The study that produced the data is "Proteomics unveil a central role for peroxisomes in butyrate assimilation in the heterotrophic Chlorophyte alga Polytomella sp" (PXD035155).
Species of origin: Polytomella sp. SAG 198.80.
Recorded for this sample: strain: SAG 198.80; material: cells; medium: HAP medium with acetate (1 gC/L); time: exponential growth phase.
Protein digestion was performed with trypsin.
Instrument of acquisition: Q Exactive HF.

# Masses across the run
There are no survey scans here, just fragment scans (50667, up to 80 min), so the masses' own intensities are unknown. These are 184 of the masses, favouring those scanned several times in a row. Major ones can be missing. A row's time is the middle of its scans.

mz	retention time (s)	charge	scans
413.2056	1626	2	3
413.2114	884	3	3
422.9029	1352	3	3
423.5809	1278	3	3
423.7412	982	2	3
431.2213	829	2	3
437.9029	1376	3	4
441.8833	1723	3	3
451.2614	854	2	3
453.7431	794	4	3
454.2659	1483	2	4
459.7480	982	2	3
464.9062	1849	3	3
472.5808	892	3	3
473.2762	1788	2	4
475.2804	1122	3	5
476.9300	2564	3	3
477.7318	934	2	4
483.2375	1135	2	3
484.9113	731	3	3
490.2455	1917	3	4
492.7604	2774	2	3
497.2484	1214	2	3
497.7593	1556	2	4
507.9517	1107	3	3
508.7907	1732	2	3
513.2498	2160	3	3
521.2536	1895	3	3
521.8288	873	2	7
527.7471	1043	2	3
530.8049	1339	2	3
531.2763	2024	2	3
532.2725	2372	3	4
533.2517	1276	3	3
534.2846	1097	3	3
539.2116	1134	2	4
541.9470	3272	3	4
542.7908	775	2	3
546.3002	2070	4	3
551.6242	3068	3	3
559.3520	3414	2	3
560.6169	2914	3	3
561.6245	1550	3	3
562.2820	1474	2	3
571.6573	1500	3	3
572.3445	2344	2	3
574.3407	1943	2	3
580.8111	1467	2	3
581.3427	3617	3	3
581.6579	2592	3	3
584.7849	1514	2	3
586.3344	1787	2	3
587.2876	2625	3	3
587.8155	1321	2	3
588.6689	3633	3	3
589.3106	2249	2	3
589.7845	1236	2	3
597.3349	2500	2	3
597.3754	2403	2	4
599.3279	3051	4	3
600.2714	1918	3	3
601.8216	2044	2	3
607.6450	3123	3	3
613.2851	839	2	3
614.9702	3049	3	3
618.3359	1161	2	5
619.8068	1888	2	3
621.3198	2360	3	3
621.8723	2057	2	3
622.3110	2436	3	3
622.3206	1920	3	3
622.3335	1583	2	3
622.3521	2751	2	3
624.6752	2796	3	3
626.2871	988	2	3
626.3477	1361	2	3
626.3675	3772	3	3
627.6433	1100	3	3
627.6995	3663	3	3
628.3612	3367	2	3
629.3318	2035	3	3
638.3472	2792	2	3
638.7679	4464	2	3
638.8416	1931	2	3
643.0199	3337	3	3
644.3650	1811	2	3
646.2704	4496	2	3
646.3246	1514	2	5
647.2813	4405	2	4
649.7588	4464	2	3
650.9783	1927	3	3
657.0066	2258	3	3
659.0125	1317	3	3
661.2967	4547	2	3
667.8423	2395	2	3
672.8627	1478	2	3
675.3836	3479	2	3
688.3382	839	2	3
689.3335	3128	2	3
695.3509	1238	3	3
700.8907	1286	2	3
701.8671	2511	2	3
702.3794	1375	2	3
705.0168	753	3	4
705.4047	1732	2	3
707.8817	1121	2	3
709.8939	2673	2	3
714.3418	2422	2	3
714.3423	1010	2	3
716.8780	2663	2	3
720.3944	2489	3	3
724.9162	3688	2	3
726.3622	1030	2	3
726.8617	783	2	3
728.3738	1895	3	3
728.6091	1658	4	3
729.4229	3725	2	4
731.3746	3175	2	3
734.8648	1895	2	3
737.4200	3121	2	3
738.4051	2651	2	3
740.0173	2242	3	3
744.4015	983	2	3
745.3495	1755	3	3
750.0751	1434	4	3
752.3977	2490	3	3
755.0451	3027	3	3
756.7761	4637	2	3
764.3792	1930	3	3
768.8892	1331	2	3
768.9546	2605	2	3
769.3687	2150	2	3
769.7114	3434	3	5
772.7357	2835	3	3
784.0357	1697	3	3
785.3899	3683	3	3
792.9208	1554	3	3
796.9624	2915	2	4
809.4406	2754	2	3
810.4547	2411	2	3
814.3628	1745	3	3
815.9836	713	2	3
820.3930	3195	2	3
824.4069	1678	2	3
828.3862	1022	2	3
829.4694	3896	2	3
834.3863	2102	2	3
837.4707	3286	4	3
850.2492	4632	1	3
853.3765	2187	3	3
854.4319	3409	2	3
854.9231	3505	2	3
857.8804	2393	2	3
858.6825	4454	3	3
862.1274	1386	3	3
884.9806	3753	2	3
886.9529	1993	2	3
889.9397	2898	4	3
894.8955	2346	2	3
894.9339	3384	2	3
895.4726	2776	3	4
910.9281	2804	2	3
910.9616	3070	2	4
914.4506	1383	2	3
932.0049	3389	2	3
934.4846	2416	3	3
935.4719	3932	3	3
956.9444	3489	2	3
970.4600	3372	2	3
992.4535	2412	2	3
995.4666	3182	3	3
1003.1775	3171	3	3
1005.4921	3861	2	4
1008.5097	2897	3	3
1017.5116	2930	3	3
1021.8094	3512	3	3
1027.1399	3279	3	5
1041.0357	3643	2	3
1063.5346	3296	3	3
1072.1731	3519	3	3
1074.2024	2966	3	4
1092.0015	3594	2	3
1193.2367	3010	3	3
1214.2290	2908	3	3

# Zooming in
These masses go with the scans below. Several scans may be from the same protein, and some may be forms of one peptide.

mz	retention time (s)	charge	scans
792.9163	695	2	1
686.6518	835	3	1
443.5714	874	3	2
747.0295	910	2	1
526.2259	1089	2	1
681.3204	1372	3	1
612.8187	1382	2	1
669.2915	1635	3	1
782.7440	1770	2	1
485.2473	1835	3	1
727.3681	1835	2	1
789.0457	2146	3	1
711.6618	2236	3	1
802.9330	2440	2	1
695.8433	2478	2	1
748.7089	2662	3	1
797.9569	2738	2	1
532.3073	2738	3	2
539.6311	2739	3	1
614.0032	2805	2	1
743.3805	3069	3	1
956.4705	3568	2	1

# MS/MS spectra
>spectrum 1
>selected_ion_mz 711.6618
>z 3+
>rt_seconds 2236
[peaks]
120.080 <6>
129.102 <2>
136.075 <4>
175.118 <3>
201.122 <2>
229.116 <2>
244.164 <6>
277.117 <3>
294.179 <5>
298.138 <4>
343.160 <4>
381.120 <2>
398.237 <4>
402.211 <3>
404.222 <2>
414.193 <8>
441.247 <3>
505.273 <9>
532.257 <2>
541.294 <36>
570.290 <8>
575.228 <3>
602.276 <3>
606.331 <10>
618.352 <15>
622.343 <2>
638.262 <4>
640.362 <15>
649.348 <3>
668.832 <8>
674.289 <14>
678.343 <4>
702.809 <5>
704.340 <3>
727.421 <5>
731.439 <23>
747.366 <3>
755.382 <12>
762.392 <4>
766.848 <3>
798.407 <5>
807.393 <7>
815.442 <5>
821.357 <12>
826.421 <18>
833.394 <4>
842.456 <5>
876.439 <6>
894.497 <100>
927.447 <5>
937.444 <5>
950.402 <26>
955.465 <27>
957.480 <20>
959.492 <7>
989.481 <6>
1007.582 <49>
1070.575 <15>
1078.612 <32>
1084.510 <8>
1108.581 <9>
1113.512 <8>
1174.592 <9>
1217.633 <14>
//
Sequences that fit: {"YGC[Carbamidomethyl]PPVFEVEEADVPEAPK": 0.99}
Source protein: leucine--tRNA ligase (PPAR00522_LOCUS6220, A0A7S0UUZ6, Polytomella parva)
Identified fragments:
imm F: 120.080
y(1)-H2O: 129.102
imm Y: 136.075
y(2): 244.164
int. PPV: 294.179
int. PEA: 298.138
b(3): 381.120
int. PPVF: 441.247
y(5): 541.294
int. PPVFE: 570.290
b(5): 575.228
y(6): 640.362
b(6): 674.289
y(7): 755.382
b(7): 821.357
y(8): 826.421
b(8): 950.402
y(9): 955.465
y(10): 1084.510

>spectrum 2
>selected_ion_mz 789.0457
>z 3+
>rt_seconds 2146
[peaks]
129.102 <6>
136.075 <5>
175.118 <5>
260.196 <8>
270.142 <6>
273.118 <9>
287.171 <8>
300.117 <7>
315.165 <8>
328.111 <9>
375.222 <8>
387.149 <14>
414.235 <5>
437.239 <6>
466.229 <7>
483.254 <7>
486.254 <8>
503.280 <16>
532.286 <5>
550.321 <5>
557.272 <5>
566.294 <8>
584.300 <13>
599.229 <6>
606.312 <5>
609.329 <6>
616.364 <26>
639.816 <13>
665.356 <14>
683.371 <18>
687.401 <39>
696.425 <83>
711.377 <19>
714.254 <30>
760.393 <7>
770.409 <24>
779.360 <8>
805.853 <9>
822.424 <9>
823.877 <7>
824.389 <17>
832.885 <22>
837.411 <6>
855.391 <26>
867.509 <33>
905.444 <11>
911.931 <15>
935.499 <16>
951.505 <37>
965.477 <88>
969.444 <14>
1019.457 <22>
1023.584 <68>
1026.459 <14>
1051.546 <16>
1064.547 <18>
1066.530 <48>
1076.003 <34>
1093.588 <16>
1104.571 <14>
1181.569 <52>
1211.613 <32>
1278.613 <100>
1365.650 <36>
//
Sequences that fit: {"GTGVVTSVPSDSPDDYTALQDLK": 0.99}
Source protein: leucine--tRNA ligase (PPAR00522_LOCUS6220, A0A7S0UUZ6, Polytomella parva)
Identified fragments:
y(1)-H2O: 129.102
imm Y: 136.075
y(2): 260.196
a(4): 287.171
int. PSD: 300.117
b(4): 315.165
int. PDD: 328.111
y(3): 375.222
int. PSDS: 387.149
b(5): 414.235
y(4)-NH3: 486.254
y(4): 503.280
b(7)-H2O: 584.300
int. PSDSPD: 599.229
y(5): 616.364
y(11)(2+): 639.816
b(8)-H2O: 683.371
y(6): 687.401
y(15)-H2O(2+): 823.877
y(15)(2+): 832.885
y(8): 951.505
y(9): 1066.530
y(10): 1181.569
y(11): 1278.613
y(12): 1365.650

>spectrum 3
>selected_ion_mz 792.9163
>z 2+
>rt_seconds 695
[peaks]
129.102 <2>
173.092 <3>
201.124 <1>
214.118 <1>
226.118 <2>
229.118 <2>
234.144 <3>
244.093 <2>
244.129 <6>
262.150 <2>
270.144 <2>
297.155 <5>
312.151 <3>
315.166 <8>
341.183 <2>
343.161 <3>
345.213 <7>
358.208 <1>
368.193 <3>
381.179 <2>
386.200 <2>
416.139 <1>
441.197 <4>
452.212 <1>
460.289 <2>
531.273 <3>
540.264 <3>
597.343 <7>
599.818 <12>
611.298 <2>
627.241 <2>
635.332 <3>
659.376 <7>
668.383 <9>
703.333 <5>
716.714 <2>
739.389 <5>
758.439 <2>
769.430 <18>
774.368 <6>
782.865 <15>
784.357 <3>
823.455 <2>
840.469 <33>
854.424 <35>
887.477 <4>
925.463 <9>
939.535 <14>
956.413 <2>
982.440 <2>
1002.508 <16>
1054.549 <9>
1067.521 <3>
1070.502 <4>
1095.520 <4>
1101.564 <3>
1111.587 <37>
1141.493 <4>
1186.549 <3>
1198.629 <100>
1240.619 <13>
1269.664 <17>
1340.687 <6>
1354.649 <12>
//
Sequences that fit: {"TAAAAPVDEVKADPTK via the M+1 peak": 0.99}
Source protein: leucine--tRNA ligase (PPAR00522_LOCUS6220, A0A7S0UUZ6, Polytomella parva)
Identified fragments:
y(1)-H2O: 129.102
b(2): 173.092
int. EV-CO: 201.124
int. AAA: 214.118
b(3)-H2O: 226.118
int. EV: 229.118
b(3): 244.129
b(4)-H2O: 297.155
b(4): 315.166
y(3): 345.213
a(5): 358.208
b(5)-H2O: 368.193
b(5): 386.200
int. PVDE: 441.197
y(5): 531.273
int. PVDEV: 540.264
y(11)(2+): 599.818
b(13)-H2O(2+): 611.298
y(12)(2+): 635.332
y(6): 659.376
y(7): 758.439
y(8): 887.477
b(10): 925.463
y(9): 1002.508
y(10): 1101.564
y(11): 1198.629
y(12): 1269.664
y(13): 1340.687

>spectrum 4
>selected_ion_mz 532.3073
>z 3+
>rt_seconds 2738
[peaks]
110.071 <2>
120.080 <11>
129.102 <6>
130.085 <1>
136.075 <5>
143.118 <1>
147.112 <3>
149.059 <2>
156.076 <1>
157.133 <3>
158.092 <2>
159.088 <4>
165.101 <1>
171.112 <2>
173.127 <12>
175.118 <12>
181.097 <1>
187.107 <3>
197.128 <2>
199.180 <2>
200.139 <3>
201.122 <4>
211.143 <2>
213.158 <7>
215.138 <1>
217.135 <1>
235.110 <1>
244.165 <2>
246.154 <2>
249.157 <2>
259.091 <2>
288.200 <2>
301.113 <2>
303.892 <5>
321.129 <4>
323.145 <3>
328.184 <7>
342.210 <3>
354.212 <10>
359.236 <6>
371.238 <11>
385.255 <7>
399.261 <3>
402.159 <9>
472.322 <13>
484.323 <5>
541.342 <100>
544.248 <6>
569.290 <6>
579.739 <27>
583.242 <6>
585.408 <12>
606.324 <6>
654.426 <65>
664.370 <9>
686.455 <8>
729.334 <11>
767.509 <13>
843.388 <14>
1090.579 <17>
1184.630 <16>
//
Sequences that fit: {"VLDVTGQDLIGLPVR": 0.99}
Source protein: leucine--tRNA ligase (PPAR00522_LOCUS6220, A0A7S0UUZ6, Polytomella parva)
Identified fragments:
int. IG-CO: 143.118
y(1)-NH3: 158.092
int. IG: 171.112
int. VT-CO: 173.127
y(1): 175.118
int. PV: 197.128
int. VT: 201.122
int. LP: 211.143
b(2): 213.158
int. GQD: 301.113
b(3): 328.184
y(3)-NH3: 354.212
y(3): 371.238
int. TGQD: 402.159
y(4): 484.323
y(5): 541.342
y(6): 654.426
y(7): 767.509

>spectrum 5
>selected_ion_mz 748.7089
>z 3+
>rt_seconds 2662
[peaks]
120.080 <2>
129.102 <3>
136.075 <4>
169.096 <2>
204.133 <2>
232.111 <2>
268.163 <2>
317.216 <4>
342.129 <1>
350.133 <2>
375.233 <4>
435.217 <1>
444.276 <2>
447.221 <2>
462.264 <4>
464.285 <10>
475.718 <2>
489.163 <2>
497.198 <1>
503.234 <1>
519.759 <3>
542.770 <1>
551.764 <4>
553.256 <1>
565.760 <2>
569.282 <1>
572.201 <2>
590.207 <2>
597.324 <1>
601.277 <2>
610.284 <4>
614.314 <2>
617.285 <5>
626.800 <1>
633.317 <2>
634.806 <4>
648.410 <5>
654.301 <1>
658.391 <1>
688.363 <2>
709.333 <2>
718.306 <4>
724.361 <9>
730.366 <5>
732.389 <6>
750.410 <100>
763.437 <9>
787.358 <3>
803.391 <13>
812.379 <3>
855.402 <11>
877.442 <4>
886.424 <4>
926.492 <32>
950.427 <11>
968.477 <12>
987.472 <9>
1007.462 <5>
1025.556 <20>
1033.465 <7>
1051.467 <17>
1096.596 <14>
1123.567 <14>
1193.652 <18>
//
Sequences that fit: {"YGIKPEDM[Oxidation]TPAVYDAIFLGK": 0.99}
Source protein: leucine--tRNA ligase (PPAR00522_LOCUS6220, A0A7S0UUZ6, Polytomella parva)
Identified fragments:
imm F: 120.080
y(1)-H2O: 129.102
imm Y: 136.075
int. PA: 169.096
y(2): 204.133
int. PAV: 268.163
y(3): 317.216
int. PED: 342.129
int. YDA: 350.133
int. DAIF: 447.221
b(4): 462.264
y(4): 464.285
b(8)(2+): 475.718
int. PEDM[Oxidation]: 489.163
b(10)-H2O(2+): 565.760
int. PEDM[Oxidation]T: 590.207
y(11)(2+): 597.324
b(11)-H2O(2+): 601.277
b(11)(2+): 610.284
y(6): 648.410
b(6): 688.363
y(7): 763.437
b(7): 803.391
b(8)-CH4SO: 886.424
y(8): 926.492
b(8): 950.427
b(9)-CH4SO: 987.472
y(9): 1025.556
b(9)-H2O: 1033.465
b(9): 1051.467
y(10): 1096.596
y(11): 1193.652

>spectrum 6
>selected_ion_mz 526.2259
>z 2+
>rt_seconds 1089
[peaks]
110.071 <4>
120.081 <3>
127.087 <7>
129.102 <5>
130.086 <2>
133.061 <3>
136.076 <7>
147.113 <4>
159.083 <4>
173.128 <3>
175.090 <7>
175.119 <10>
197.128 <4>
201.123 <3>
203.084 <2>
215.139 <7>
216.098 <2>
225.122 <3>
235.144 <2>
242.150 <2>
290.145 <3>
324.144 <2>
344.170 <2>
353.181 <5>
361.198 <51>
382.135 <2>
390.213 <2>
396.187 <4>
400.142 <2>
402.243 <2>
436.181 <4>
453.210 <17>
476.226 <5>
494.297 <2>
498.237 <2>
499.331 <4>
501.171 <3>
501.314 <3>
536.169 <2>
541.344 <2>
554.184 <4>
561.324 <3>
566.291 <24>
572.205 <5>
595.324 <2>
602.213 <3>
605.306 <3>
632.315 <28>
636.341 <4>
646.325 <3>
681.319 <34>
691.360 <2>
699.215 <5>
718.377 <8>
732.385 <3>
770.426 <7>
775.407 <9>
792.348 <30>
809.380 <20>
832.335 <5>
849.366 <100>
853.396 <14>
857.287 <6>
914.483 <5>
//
Sequences that fit: {"AMGC[Carbamidomethyl]GVDWR": 0.99}
Source protein: leucine--tRNA ligase (PPAR00522_LOCUS6220, A0A7S0UUZ6, Polytomella parva)
Identified fragments:
a(2): 175.090
y(1): 175.119
b(2): 203.084
y(2)-NH3: 344.170
y(2): 361.198
y(3): 476.226
y(5): 632.315
y(6): 792.348
y(7)-NH3: 832.335
y(7): 849.366
Apparently also in the isolation window: ELQDLYDR (2+), giving y(2) 290.145, y(3) 453.210, y(4) 566.291, y(5) 681.319, y(6) 809.380

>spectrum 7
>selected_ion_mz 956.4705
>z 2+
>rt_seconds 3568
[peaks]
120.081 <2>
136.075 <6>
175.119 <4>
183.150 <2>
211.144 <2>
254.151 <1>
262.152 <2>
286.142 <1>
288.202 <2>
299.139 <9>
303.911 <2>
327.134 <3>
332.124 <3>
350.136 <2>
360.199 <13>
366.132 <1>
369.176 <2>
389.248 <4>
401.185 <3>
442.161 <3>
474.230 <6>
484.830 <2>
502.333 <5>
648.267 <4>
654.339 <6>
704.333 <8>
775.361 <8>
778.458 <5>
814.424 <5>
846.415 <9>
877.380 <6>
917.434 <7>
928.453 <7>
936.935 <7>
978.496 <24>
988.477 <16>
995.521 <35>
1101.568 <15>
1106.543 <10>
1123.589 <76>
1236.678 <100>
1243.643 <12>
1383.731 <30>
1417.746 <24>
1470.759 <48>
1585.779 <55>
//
Sequences that fit: {"YYDSFIQW[Dioxidation]QFLTLR": 0.85}
Source protein: leucine--tRNA ligase (PPAR00522_LOCUS6220, A0A7S0UUZ6, Polytomella parva)
Identified fragments:
imm F: 120.081
imm Y: 136.075
y(1): 175.119
y(2): 288.202
a(2): 299.139
b(2): 327.134
int. DSF-H2O: 332.124
int. DSF: 350.136
int. YDS: 366.132
y(3): 389.248
b(3): 442.161
y(4): 502.333
y(7)-NH3: 978.496
y(7): 995.521
y(8)-NH3: 1106.543
y(8): 1123.589
y(9): 1236.678
y(10): 1383.731
y(11): 1470.759
y(12): 1585.779

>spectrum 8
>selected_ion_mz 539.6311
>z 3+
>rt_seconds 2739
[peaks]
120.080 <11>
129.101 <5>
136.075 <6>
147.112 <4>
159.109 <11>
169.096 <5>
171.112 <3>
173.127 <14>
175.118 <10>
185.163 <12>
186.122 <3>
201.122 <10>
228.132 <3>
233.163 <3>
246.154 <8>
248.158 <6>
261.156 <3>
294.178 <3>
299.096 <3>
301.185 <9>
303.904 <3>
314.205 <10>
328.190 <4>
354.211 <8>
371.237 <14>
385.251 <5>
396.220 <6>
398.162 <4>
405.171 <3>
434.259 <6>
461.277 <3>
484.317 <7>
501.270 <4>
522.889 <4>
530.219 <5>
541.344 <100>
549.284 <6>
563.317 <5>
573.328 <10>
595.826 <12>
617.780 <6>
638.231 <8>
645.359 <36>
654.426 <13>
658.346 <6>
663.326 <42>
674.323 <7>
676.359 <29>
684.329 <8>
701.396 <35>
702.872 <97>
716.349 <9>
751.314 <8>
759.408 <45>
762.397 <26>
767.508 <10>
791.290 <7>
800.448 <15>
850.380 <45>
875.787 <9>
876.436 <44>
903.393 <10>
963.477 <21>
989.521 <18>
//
Against scan 4, the neutral mass is about 21.97 Da heavier. Shared peaks include that scan's y(1), y(3), y(4), y(5), y(6) and y(7).
Sequences that fit: {"VLDVTGQDLIGLPVR plus a sodium ion in place of a proton (+21.982 Da), site not determined": 0.90}
Source protein: leucine--tRNA ligase (PPAR00522_LOCUS6220, A0A7S0UUZ6, Polytomella parva)
Identified fragments:
int. IG: 171.112
int. VT-CO: 173.127
y(1): 175.118
a(2): 185.163
y(3)(2+): 186.122
int. VT: 201.122
y(3)-NH3: 354.211
y(3): 371.237
y(4): 484.317
y(5): 541.344
y(11)(2+): 595.826
y(12)(2+): 645.359
y(6): 654.426
y(13)(2+): 702.872
y(14)(2+): 759.408
y(7): 767.508
b(8): 850.380
b(9): 963.477

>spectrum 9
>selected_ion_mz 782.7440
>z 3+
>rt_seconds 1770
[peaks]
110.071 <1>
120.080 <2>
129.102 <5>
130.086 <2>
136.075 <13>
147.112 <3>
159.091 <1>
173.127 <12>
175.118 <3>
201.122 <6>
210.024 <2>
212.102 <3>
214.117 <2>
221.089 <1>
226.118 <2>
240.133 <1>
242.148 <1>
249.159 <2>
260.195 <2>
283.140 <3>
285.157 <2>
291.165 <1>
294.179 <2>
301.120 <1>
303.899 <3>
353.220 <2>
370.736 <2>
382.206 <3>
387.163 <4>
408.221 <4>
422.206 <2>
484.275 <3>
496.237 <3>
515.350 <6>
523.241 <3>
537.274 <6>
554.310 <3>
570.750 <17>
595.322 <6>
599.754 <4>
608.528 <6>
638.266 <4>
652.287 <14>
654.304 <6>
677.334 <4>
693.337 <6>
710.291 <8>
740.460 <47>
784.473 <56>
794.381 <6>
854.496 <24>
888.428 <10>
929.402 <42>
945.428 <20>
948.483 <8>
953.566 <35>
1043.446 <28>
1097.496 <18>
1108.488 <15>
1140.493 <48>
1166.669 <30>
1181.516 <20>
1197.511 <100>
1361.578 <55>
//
Sequences that fit: {"KWENSGSVGYAGGVVNPQGVVLK via the M+1 peak": 0.90}
Source protein: J domain-containing protein (PPAR00522_LOCUS3161, A0A7S0UUC3, Polytomella parva)
Identified fragments:
y(1)-H2O: 129.102
y(1)-NH3: 130.086
imm Y: 136.075
y(1): 147.112
imm W: 159.091
int. GGV: 214.117
y(2): 260.195
y(7)(2+): 370.736
int. PQGV: 382.206
y(5): 515.350
y(7): 740.460
b(16)-H2O(2+): 794.381
y(8): 854.496
b(8): 888.428
b(9): 945.428
y(9): 953.566
b(10): 1108.488
y(12): 1166.669

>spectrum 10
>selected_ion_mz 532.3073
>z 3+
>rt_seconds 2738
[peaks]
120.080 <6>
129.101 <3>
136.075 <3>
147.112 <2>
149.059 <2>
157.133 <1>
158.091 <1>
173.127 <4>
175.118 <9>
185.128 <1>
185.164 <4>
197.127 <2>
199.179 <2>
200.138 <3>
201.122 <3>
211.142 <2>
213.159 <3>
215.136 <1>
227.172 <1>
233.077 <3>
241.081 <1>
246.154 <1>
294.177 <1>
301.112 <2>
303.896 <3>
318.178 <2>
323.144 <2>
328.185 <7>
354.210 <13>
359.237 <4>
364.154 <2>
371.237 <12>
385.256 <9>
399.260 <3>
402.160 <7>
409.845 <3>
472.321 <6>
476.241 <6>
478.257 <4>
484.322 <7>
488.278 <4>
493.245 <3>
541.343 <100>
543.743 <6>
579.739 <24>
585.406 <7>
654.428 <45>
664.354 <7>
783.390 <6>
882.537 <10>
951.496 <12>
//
Same precursor as scan 4 and at about the same time. The peaks in common include scan 4's b(2), b(3), y(1), y(3), y(4), y(5) and y(6).
Sequences that fit: {"VLDVTGQDLIGLPVR": 0.99}
Source protein: leucine--tRNA ligase (PPAR00522_LOCUS6220, A0A7S0UUZ6, Polytomella parva)
Identified fragments:
y(1)-NH3: 158.091
int. VT-CO: 173.127
y(1): 175.118
a(2): 185.164
int. PV: 197.127
int. VT: 201.122
int. LP: 211.142
b(2): 213.159
int. GQD: 301.112
b(3): 328.185
y(3)-NH3: 354.210
y(3): 371.237
int. TGQD: 402.160
y(4): 484.322
y(5): 541.343
y(6): 654.428
y(8): 882.537

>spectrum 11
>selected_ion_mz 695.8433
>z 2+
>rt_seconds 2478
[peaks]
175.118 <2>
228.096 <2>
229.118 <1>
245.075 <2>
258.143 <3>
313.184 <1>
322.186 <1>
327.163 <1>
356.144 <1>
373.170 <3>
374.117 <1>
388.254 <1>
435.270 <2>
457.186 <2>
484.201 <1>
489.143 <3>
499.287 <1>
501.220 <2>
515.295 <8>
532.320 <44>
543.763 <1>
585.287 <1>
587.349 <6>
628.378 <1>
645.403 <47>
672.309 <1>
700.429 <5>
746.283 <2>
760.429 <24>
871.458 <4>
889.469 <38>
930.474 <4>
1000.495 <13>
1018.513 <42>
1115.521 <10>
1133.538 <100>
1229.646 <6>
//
Sequences that fit: {"SGIDEEDIPLFR": 0.99}
Source protein: leucine--tRNA ligase (PPAR00522_LOCUS6220, A0A7S0UUZ6, Polytomella parva)
Identified fragments:
y(1): 175.118
int. ID: 229.118
int. DE: 245.075
b(3): 258.143
y(2): 322.186
b(4): 373.170
int. DEE: 374.117
y(3): 435.270
b(5)-H2O: 484.201
int. DEED: 489.143
y(4)-NH3: 515.295
y(4): 532.320
y(5)-NH3: 628.378
y(5): 645.403
b(7): 746.283
y(6): 760.429
y(7)-H2O: 871.458
y(7): 889.469
y(8)-H2O: 1000.495
y(8): 1018.513
y(9)-H2O: 1115.521
y(9): 1133.538

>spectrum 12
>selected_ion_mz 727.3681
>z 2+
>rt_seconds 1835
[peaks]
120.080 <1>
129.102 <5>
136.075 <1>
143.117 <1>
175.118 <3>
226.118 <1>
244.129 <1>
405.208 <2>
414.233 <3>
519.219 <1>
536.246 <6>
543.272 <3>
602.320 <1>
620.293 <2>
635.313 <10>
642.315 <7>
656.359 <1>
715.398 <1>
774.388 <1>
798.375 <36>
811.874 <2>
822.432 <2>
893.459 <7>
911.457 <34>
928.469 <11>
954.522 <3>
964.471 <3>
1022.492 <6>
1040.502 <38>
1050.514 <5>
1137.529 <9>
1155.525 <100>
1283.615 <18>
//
Sequences that fit: {"GLKDELYVMTER": 0.99}
Source protein: leucine--tRNA ligase (PPAR00522_LOCUS6220, A0A7S0UUZ6, Polytomella parva)
Identified fragments:
imm Y: 136.075
a(2): 143.117
y(1): 175.118
int. KD: 244.129
y(3): 405.208
b(4): 414.233
y(4)-NH3: 519.219
y(4): 536.246
b(5): 543.272
y(5): 635.313
y(10)(2+): 642.315
b(6): 656.359
y(6): 798.375
y(7): 911.457
y(8)-H2O: 1022.492
y(8): 1040.502
y(9): 1155.525
y(10): 1283.615

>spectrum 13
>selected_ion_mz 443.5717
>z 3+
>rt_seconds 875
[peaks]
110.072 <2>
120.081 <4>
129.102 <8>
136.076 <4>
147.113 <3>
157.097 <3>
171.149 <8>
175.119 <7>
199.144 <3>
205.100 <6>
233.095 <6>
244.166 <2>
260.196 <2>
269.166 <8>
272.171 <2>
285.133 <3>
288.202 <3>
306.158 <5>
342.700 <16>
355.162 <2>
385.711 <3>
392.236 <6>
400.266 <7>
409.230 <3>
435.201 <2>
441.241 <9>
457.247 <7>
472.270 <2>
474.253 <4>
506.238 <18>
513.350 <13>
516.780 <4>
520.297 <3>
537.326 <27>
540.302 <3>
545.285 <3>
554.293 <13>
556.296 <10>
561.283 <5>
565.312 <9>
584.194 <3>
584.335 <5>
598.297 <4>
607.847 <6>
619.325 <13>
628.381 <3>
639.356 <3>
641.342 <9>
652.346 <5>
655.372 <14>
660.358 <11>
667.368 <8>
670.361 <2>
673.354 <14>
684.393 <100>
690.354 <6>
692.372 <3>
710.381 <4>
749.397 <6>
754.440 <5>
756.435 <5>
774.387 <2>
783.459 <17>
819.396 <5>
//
Sequences that fit: {"GKVPQEAIAEMR": 0.90}
Source protein: leucine--tRNA ligase (PPAR00522_LOCUS6220, A0A7S0UUZ6, Polytomella parva)
Identified fragments:
y(1): 175.119
y(2): 306.158
y(3): 435.201
y(4): 506.238
y(5): 619.325
y(6): 690.354
b(7)-H2O: 692.372
b(7): 710.381
y(7): 819.396

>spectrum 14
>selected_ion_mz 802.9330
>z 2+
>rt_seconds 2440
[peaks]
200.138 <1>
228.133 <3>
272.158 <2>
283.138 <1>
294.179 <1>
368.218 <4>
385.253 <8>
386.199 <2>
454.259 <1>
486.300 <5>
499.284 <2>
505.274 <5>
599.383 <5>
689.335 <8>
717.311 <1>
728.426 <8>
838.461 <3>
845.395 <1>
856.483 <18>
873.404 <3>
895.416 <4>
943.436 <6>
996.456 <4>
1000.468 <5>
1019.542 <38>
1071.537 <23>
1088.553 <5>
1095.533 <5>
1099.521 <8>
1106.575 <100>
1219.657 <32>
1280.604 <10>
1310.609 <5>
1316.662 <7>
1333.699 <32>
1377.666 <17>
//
Sequences that fit: {"SALNLSYQELTPLR": 0.99}
Source protein: leucine--tRNA ligase (PPAR00522_LOCUS6220, A0A7S0UUZ6, Polytomella parva)
Identified fragments:
int. LN-CO: 200.138
int. LN: 228.133
b(3): 272.158
y(3): 385.253
b(4): 386.199
y(4): 486.300
b(5): 499.284
y(5): 599.383
y(6): 728.426
y(7): 856.483
y(8): 1019.542
y(9): 1106.575
y(10): 1219.657
y(11)-NH3: 1316.662
y(11): 1333.699

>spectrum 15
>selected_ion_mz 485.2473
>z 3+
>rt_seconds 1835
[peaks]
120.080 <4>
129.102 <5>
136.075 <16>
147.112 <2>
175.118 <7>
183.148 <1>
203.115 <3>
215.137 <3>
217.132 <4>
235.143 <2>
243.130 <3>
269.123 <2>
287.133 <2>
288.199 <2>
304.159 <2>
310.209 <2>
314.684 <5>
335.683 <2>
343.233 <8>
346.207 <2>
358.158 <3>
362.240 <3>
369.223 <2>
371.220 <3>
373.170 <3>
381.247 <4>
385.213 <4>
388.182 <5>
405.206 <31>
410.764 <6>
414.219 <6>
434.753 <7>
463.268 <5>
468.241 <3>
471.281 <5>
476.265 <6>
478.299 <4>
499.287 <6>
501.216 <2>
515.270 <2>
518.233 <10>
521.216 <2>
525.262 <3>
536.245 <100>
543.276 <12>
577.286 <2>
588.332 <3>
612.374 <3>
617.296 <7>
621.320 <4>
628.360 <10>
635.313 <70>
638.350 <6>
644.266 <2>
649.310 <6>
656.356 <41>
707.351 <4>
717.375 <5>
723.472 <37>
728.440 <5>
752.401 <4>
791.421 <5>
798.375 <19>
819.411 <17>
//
The same neutral mass as scan 12, in a different charge state and at about the same time. The peaks in common include scan 12's b(5), b(6), y(1), y(3), y(4), y(5) and y(6).
Sequences that fit: {"GLKDELYVMTER": 0.99}
Source protein: leucine--tRNA ligase (PPAR00522_LOCUS6220, A0A7S0UUZ6, Polytomella parva)
Identified fragments:
imm Y: 136.075
y(1): 175.118
int. EL-CO: 215.137
int. EL: 243.130
y(2)-NH3: 287.133
y(2): 304.159
int. DEL: 358.158
int. KDE: 373.170
y(3)-NH3: 388.182
y(3): 405.206
y(4)-H2O: 518.233
int. DELY: 521.216
b(9)(2+): 525.262
y(4): 536.245
b(5): 543.276
a(6): 628.360
y(5): 635.313
b(6)-H2O: 638.350
b(6): 656.356
a(7): 791.421
y(6): 798.375
b(7): 819.411

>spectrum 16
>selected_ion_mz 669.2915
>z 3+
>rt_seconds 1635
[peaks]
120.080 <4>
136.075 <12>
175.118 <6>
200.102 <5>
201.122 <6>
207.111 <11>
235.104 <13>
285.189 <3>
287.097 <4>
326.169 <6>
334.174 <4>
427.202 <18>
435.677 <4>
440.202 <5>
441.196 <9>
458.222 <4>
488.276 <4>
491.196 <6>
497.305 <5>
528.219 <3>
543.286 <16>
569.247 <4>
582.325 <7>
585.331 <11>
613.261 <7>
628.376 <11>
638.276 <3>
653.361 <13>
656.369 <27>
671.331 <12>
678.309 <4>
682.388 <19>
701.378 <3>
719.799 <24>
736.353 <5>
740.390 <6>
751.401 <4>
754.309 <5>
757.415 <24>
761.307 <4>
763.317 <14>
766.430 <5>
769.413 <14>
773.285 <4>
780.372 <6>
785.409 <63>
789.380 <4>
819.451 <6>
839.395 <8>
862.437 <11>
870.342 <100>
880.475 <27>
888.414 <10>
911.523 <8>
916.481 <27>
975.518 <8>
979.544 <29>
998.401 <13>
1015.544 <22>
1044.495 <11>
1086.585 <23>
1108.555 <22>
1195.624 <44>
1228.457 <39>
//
Sequences that fit: {"YAVFSPLDDQPC[Carbamidomethyl]ADHDR": 0.99}
Source protein: leucine--tRNA ligase (PPAR00522_LOCUS6220, A0A7S0UUZ6, Polytomella parva)
Identified fragments:
imm F: 120.080
imm Y: 136.075
y(1): 175.118
a(2): 207.111
b(2): 235.104
int. PLD: 326.169
b(3): 334.174
y(3): 427.202
y(7)(2+): 435.677
int. PLDD: 441.196
y(8)-NH3(2+): 491.196
y(5): 613.261
y(12)(2+): 719.799
y(13)-H2O(2+): 754.309
y(13)(2+): 763.317
y(6): 773.285
y(7): 870.342
y(8): 998.401
y(10): 1228.457

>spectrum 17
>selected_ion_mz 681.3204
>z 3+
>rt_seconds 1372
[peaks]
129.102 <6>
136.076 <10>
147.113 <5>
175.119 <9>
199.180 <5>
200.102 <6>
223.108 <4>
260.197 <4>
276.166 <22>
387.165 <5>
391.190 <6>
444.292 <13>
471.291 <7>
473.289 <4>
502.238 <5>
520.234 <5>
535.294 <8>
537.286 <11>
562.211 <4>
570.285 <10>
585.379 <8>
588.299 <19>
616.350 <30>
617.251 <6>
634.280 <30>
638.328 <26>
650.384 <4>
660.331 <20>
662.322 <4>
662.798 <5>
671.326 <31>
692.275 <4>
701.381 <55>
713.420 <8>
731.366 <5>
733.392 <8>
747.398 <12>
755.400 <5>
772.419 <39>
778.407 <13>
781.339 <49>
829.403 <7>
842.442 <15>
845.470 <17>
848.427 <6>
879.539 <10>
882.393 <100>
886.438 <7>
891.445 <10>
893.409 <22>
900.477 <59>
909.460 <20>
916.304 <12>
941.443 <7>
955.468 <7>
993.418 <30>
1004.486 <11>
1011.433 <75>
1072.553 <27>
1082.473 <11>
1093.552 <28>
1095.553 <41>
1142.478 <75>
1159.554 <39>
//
Sequences that fit: {"KATEASLAQMETFNEDTR": 0.99}
Source protein: leucine--tRNA ligase (PPAR00522_LOCUS6220, A0A7S0UUZ6, Polytomella parva)
Identified fragments:
y(1): 175.119
int. AQ: 200.102
y(2): 276.166
y(3): 391.190
y(4): 520.234
b(6)-H2O: 570.285
b(6): 588.299
y(5)-NH3: 617.251
y(5): 634.280
b(7): 701.381
b(8)-NH3: 755.400
b(8): 772.419
y(6): 781.339
y(7): 882.393
b(9): 900.477
y(8)-H2O: 993.418
y(8): 1011.433
y(9): 1142.478

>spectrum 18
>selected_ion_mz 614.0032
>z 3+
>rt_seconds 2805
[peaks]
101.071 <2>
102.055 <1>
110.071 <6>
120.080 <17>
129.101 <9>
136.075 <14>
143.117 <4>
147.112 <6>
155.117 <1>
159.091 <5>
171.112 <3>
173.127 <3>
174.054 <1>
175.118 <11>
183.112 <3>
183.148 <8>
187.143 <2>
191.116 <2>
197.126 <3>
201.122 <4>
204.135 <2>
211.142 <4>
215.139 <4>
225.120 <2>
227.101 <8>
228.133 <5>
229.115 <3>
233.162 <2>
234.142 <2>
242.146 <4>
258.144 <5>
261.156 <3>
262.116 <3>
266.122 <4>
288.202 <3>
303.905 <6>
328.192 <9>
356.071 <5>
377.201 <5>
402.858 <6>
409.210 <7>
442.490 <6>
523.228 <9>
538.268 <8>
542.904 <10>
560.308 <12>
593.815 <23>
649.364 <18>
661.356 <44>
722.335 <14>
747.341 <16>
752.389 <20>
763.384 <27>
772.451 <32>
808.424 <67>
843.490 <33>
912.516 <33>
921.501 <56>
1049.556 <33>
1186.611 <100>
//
Sequences that fit: {"IPEISIHQLFTGIQSR via the M+1 peak": 0.99}
Source protein: AAA+ ATPase domain-containing protein (PPAR00522_LOCUS9857, A0A7S0YFJ2, Polytomella parva)
Identified fragments:
imm Q: 101.071
imm E: 102.055
imm H: 110.071
imm F: 120.080
int. GI-CO: 143.117
int. GI: 171.112
int. IS-CO: 173.127
y(1): 175.118
int. IS-H2O: 183.112
a(2): 183.148
int. IS: 201.122
b(2): 211.142
int. PE: 227.101
int. LF-CO: 233.162
int. QL: 242.146
int. LF: 261.156
int. HQ: 266.122
y(5): 560.308
y(10)(2+): 593.815
y(6): 661.356
y(7): 808.424
y(8): 921.501
y(9): 1049.556
y(10): 1186.611

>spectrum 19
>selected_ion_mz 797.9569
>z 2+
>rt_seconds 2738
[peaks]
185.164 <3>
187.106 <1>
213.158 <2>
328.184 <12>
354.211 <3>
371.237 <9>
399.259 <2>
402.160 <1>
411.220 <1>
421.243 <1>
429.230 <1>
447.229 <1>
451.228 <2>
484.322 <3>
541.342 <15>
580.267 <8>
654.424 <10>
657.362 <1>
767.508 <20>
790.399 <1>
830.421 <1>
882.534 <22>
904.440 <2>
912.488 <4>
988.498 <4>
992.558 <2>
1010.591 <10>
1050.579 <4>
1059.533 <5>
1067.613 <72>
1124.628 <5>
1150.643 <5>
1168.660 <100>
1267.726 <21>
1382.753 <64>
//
Same neutral mass as scan 4, at another charge and at about the same time. Recurring here: scan 4's b(2), b(3), y(3), y(4), y(5), y(6) and y(7).
Sequences that fit: {"VLDVTGQDLIGLPVR": 0.99}
Source protein: leucine--tRNA ligase (PPAR00522_LOCUS6220, A0A7S0UUZ6, Polytomella parva)
Identified fragments:
a(2): 185.164
b(2): 213.158
b(3): 328.184
y(3)-NH3: 354.211
y(3): 371.237
int. TGQD: 402.160
int. LDVT: 429.230
y(4): 484.322
y(5): 541.342
y(6): 654.424
y(7): 767.508
y(8): 882.534
y(9): 1010.591
y(10)-NH3: 1050.579
y(10): 1067.613
y(11)-H2O: 1150.643
y(11): 1168.660
y(12): 1267.726
y(13): 1382.753

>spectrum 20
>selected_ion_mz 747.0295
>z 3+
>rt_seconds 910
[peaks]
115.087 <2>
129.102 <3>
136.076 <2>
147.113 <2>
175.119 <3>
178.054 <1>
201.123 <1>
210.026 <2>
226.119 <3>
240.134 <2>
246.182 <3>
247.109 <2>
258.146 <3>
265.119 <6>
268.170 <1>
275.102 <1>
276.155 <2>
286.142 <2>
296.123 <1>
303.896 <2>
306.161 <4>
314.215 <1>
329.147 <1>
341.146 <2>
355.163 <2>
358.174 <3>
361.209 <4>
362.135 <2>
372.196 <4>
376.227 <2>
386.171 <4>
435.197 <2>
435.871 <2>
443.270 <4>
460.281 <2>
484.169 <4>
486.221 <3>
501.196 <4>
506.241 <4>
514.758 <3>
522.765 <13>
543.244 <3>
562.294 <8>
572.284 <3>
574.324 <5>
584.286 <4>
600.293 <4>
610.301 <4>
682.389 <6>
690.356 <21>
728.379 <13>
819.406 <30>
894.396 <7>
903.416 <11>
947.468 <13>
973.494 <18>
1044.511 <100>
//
Sequences that fit: {"EYSSEGEKGKVPQEAIAEMR via the M+1 peak": 0.99}
Source protein: leucine--tRNA ligase (PPAR00522_LOCUS6220, A0A7S0UUZ6, Polytomella parva)
Identified fragments:
imm Y: 136.076
y(1): 175.119
int. PQ: 226.119
int. EK-H2O: 240.134
int. EK: 258.146
a(2): 265.119
b(2)-H2O: 275.102
y(2): 306.161
int. QEA: 329.147
int. PQE: 355.163
b(3)-H2O: 362.135
y(3): 435.197
y(4): 506.241
y(9)(2+): 522.765
y(10)(2+): 572.284
y(6): 690.356
y(7): 819.406
y(8): 947.468
y(18)(2+): 973.494
y(9): 1044.511

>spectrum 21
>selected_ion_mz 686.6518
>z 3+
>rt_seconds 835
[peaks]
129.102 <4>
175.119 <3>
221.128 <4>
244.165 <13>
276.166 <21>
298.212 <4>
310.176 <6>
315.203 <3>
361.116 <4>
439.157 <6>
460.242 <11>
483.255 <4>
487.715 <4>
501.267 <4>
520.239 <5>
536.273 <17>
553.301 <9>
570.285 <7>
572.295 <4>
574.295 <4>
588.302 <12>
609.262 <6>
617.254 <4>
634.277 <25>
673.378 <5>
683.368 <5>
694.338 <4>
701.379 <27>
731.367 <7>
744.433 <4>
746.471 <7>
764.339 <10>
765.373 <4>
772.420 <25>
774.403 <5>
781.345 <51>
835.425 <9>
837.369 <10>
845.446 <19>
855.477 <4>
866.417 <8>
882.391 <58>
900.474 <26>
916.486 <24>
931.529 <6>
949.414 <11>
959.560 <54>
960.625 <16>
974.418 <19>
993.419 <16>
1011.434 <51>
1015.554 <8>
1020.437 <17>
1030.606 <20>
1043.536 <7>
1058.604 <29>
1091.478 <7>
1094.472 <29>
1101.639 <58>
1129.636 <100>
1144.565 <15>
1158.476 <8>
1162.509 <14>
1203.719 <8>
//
Compared with scan 17, this peptide measures about 15.99 Da heavier. Shared peaks include scan 17's b(9), y(1), y(2), y(4), y(5), y(6), y(7) and y(8). Shifted by that mass: scan 17's y(9) to 1158.476.
Sequences that fit: {"KATEASLAQM[Oxidation]ETFNEDTR": 0.99}
Source protein: leucine--tRNA ligase (PPAR00522_LOCUS6220, A0A7S0UUZ6, Polytomella parva)
Identified fragments:
y(1): 175.119
y(2): 276.166
b(5)-H2O: 483.255
b(5): 501.267
y(4): 520.239
b(6)-H2O: 570.285
b(6): 588.302
y(5)-NH3: 617.254
y(5): 634.277
b(7)-H2O: 683.368
b(7): 701.379
b(8): 772.420
y(6): 781.345
y(7): 882.391
b(9): 900.474
y(8)-H2O: 993.419
y(8): 1011.434
y(9)-CH4SO: 1094.472
y(9): 1158.476

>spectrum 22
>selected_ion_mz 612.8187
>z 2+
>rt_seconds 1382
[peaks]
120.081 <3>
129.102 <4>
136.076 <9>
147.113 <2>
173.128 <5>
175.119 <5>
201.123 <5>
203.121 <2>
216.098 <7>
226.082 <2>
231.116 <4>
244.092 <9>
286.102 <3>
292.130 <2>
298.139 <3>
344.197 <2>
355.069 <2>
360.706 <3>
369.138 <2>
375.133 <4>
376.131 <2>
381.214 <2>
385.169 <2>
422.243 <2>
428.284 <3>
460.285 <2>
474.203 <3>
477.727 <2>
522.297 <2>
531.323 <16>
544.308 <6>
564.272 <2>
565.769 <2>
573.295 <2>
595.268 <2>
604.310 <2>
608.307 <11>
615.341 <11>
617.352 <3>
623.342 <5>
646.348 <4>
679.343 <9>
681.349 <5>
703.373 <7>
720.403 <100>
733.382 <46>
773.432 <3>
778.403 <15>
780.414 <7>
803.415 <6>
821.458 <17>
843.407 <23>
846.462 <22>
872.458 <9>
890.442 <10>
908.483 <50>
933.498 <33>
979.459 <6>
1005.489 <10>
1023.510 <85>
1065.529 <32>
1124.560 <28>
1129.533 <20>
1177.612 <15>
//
Sequences that fit: {"GAYSISDAVSVR": 0.99}
Source protein: J domain-containing protein (PPAR00522_LOCUS3161, A0A7S0UUC3, Polytomella parva)
Identified fragments:
imm Y: 136.076
y(1): 175.119
b(3): 292.130
y(4): 460.285
y(5): 531.323
y(6): 646.348
y(7): 733.382
y(8): 846.462
y(9): 933.498

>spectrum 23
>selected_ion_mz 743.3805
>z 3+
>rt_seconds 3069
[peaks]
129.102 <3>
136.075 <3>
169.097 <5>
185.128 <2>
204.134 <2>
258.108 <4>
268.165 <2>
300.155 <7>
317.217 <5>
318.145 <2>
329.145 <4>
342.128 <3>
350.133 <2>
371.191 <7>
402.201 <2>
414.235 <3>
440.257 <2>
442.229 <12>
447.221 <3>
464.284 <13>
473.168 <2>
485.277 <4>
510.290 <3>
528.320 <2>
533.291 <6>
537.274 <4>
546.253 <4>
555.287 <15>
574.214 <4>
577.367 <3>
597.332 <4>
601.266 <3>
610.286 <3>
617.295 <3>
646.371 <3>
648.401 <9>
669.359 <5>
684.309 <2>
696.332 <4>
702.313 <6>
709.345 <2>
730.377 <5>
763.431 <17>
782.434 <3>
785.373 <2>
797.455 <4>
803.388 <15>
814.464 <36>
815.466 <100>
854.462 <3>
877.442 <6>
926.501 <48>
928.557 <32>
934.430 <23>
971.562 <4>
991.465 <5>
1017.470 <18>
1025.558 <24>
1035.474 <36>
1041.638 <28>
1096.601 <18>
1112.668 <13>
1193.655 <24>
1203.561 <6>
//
Against scan 5, this peptide measures about 15.99 Da lighter. The peaks in common include scan 5's y(4), y(6), y(7), y(8), y(9), y(10), y(11) and y(11)(2+). Moved by the same mass: that scan's b(8) to 934.430, b(9) to 1035.474.
Sequences that fit: {"YGIKPEDMTPAVYDAIFLGK": 0.99}
Source protein: leucine--tRNA ligase (PPAR00522_LOCUS6220, A0A7S0UUZ6, Polytomella parva)
Identified fragments:
y(1)-H2O: 129.102
imm Y: 136.075
int. PA: 169.097
int. AI: 185.128
y(2): 204.134
int. PAV: 268.165
int. DAI: 300.155
y(3): 317.217
int. PED: 342.128
int. YDA: 350.133
b(7)(2+): 402.201
int. DAIF: 447.221
y(4): 464.284
int. PEDM: 473.168
int. PAVYD: 546.253
int. PEDMT: 574.214
y(5): 577.367
y(11)(2+): 597.332
y(6): 648.401
y(7): 763.431
b(7)-H2O: 785.373
b(7): 803.388
y(8): 926.501
b(8): 934.430
b(9)-H2O: 1017.470
y(9): 1025.558
b(9): 1035.474
y(10): 1096.601
y(11): 1193.655
b(11): 1203.561

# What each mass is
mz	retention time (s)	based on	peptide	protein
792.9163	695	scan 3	TAAAAPVDEVKADPTK via the M+1 peak	leucine--tRNA ligase (A0A7S0UUZ6)
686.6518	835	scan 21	KATEASLAQM[Oxidation]ETFNEDTR	leucine--tRNA ligase (A0A7S0UUZ6)
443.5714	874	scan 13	GKVPQEAIAEMR	leucine--tRNA ligase (A0A7S0UUZ6)
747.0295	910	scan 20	EYSSEGEKGKVPQEAIAEMR via the M+1 peak	leucine--tRNA ligase (A0A7S0UUZ6)
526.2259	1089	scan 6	AMGC[Carbamidomethyl]GVDWR	leucine--tRNA ligase (A0A7S0UUZ6)
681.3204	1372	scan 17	KATEASLAQMETFNEDTR	leucine--tRNA ligase (A0A7S0UUZ6)
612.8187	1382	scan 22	GAYSISDAVSVR	J domain-containing protein (A0A7S0UUC3)
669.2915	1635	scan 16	YAVFSPLDDQPC[Carbamidomethyl]ADHDR	leucine--tRNA ligase (A0A7S0UUZ6)
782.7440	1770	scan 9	KWENSGSVGYAGGVVNPQGVVLK via the M+1 peak	J domain-containing protein (A0A7S0UUC3)
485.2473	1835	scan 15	GLKDELYVMTER	leucine--tRNA ligase (A0A7S0UUZ6)
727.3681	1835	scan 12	GLKDELYVMTER	leucine--tRNA ligase (A0A7S0UUZ6)
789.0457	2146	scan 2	GTGVVTSVPSDSPDDYTALQDLK	leucine--tRNA ligase (A0A7S0UUZ6)
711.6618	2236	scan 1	YGC[Carbamidomethyl]PPVFEVEEADVPEAPK	leucine--tRNA ligase (A0A7S0UUZ6)
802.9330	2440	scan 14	SALNLSYQELTPLR	leucine--tRNA ligase (A0A7S0UUZ6)
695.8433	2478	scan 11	SGIDEEDIPLFR	leucine--tRNA ligase (A0A7S0UUZ6)
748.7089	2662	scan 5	YGIKPEDM[Oxidation]TPAVYDAIFLGK	leucine--tRNA ligase (A0A7S0UUZ6)
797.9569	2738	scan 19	VLDVTGQDLIGLPVR	leucine--tRNA ligase (A0A7S0UUZ6)
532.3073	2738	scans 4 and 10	VLDVTGQDLIGLPVR	leucine--tRNA ligase (A0A7S0UUZ6)
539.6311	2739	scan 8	VLDVTGQDLIGLPVR and a sodium ion in place of a proton (+21.982 Da), position not fixed by the fragments	leucine--tRNA ligase (A0A7S0UUZ6)
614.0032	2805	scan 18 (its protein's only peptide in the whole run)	IPEISIHQLFTGIQSR via the M+1 peak	AAA+ ATPase domain-containing protein (A0A7S0YFJ2) (rests on one peptide)
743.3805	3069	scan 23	YGIKPEDMTPAVYDAIFLGK	leucine--tRNA ligase (A0A7S0UUZ6)
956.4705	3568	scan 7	YYDSFIQW[Dioxidation]QFLTLR	leucine--tRNA ligase (A0A7S0UUZ6)

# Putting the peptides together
- Scans 1, 2, 3, 4, 5, 6, 7, 8, 10, 11, 12, 13, 14, 15, 16, 17, 19, 20, 21 and 23: 14 peptides of leucine--tRNA ligase (PPAR00522_LOCUS6220, A0A7S0UUZ6, Polytomella parva). These scans cover residues 113-147, 172-183, 202-210, 221-234, 245-261, 326-351, 357-371, 393-415, 549-566 and 631-670 of its 1124 residues.
- Scans 9 and 22: 2 peptides of J domain-containing protein (PPAR00522_LOCUS3161, A0A7S0UUC3, Polytomella parva). These scans cover residues 291-302 and 321-343 of its 814 residues.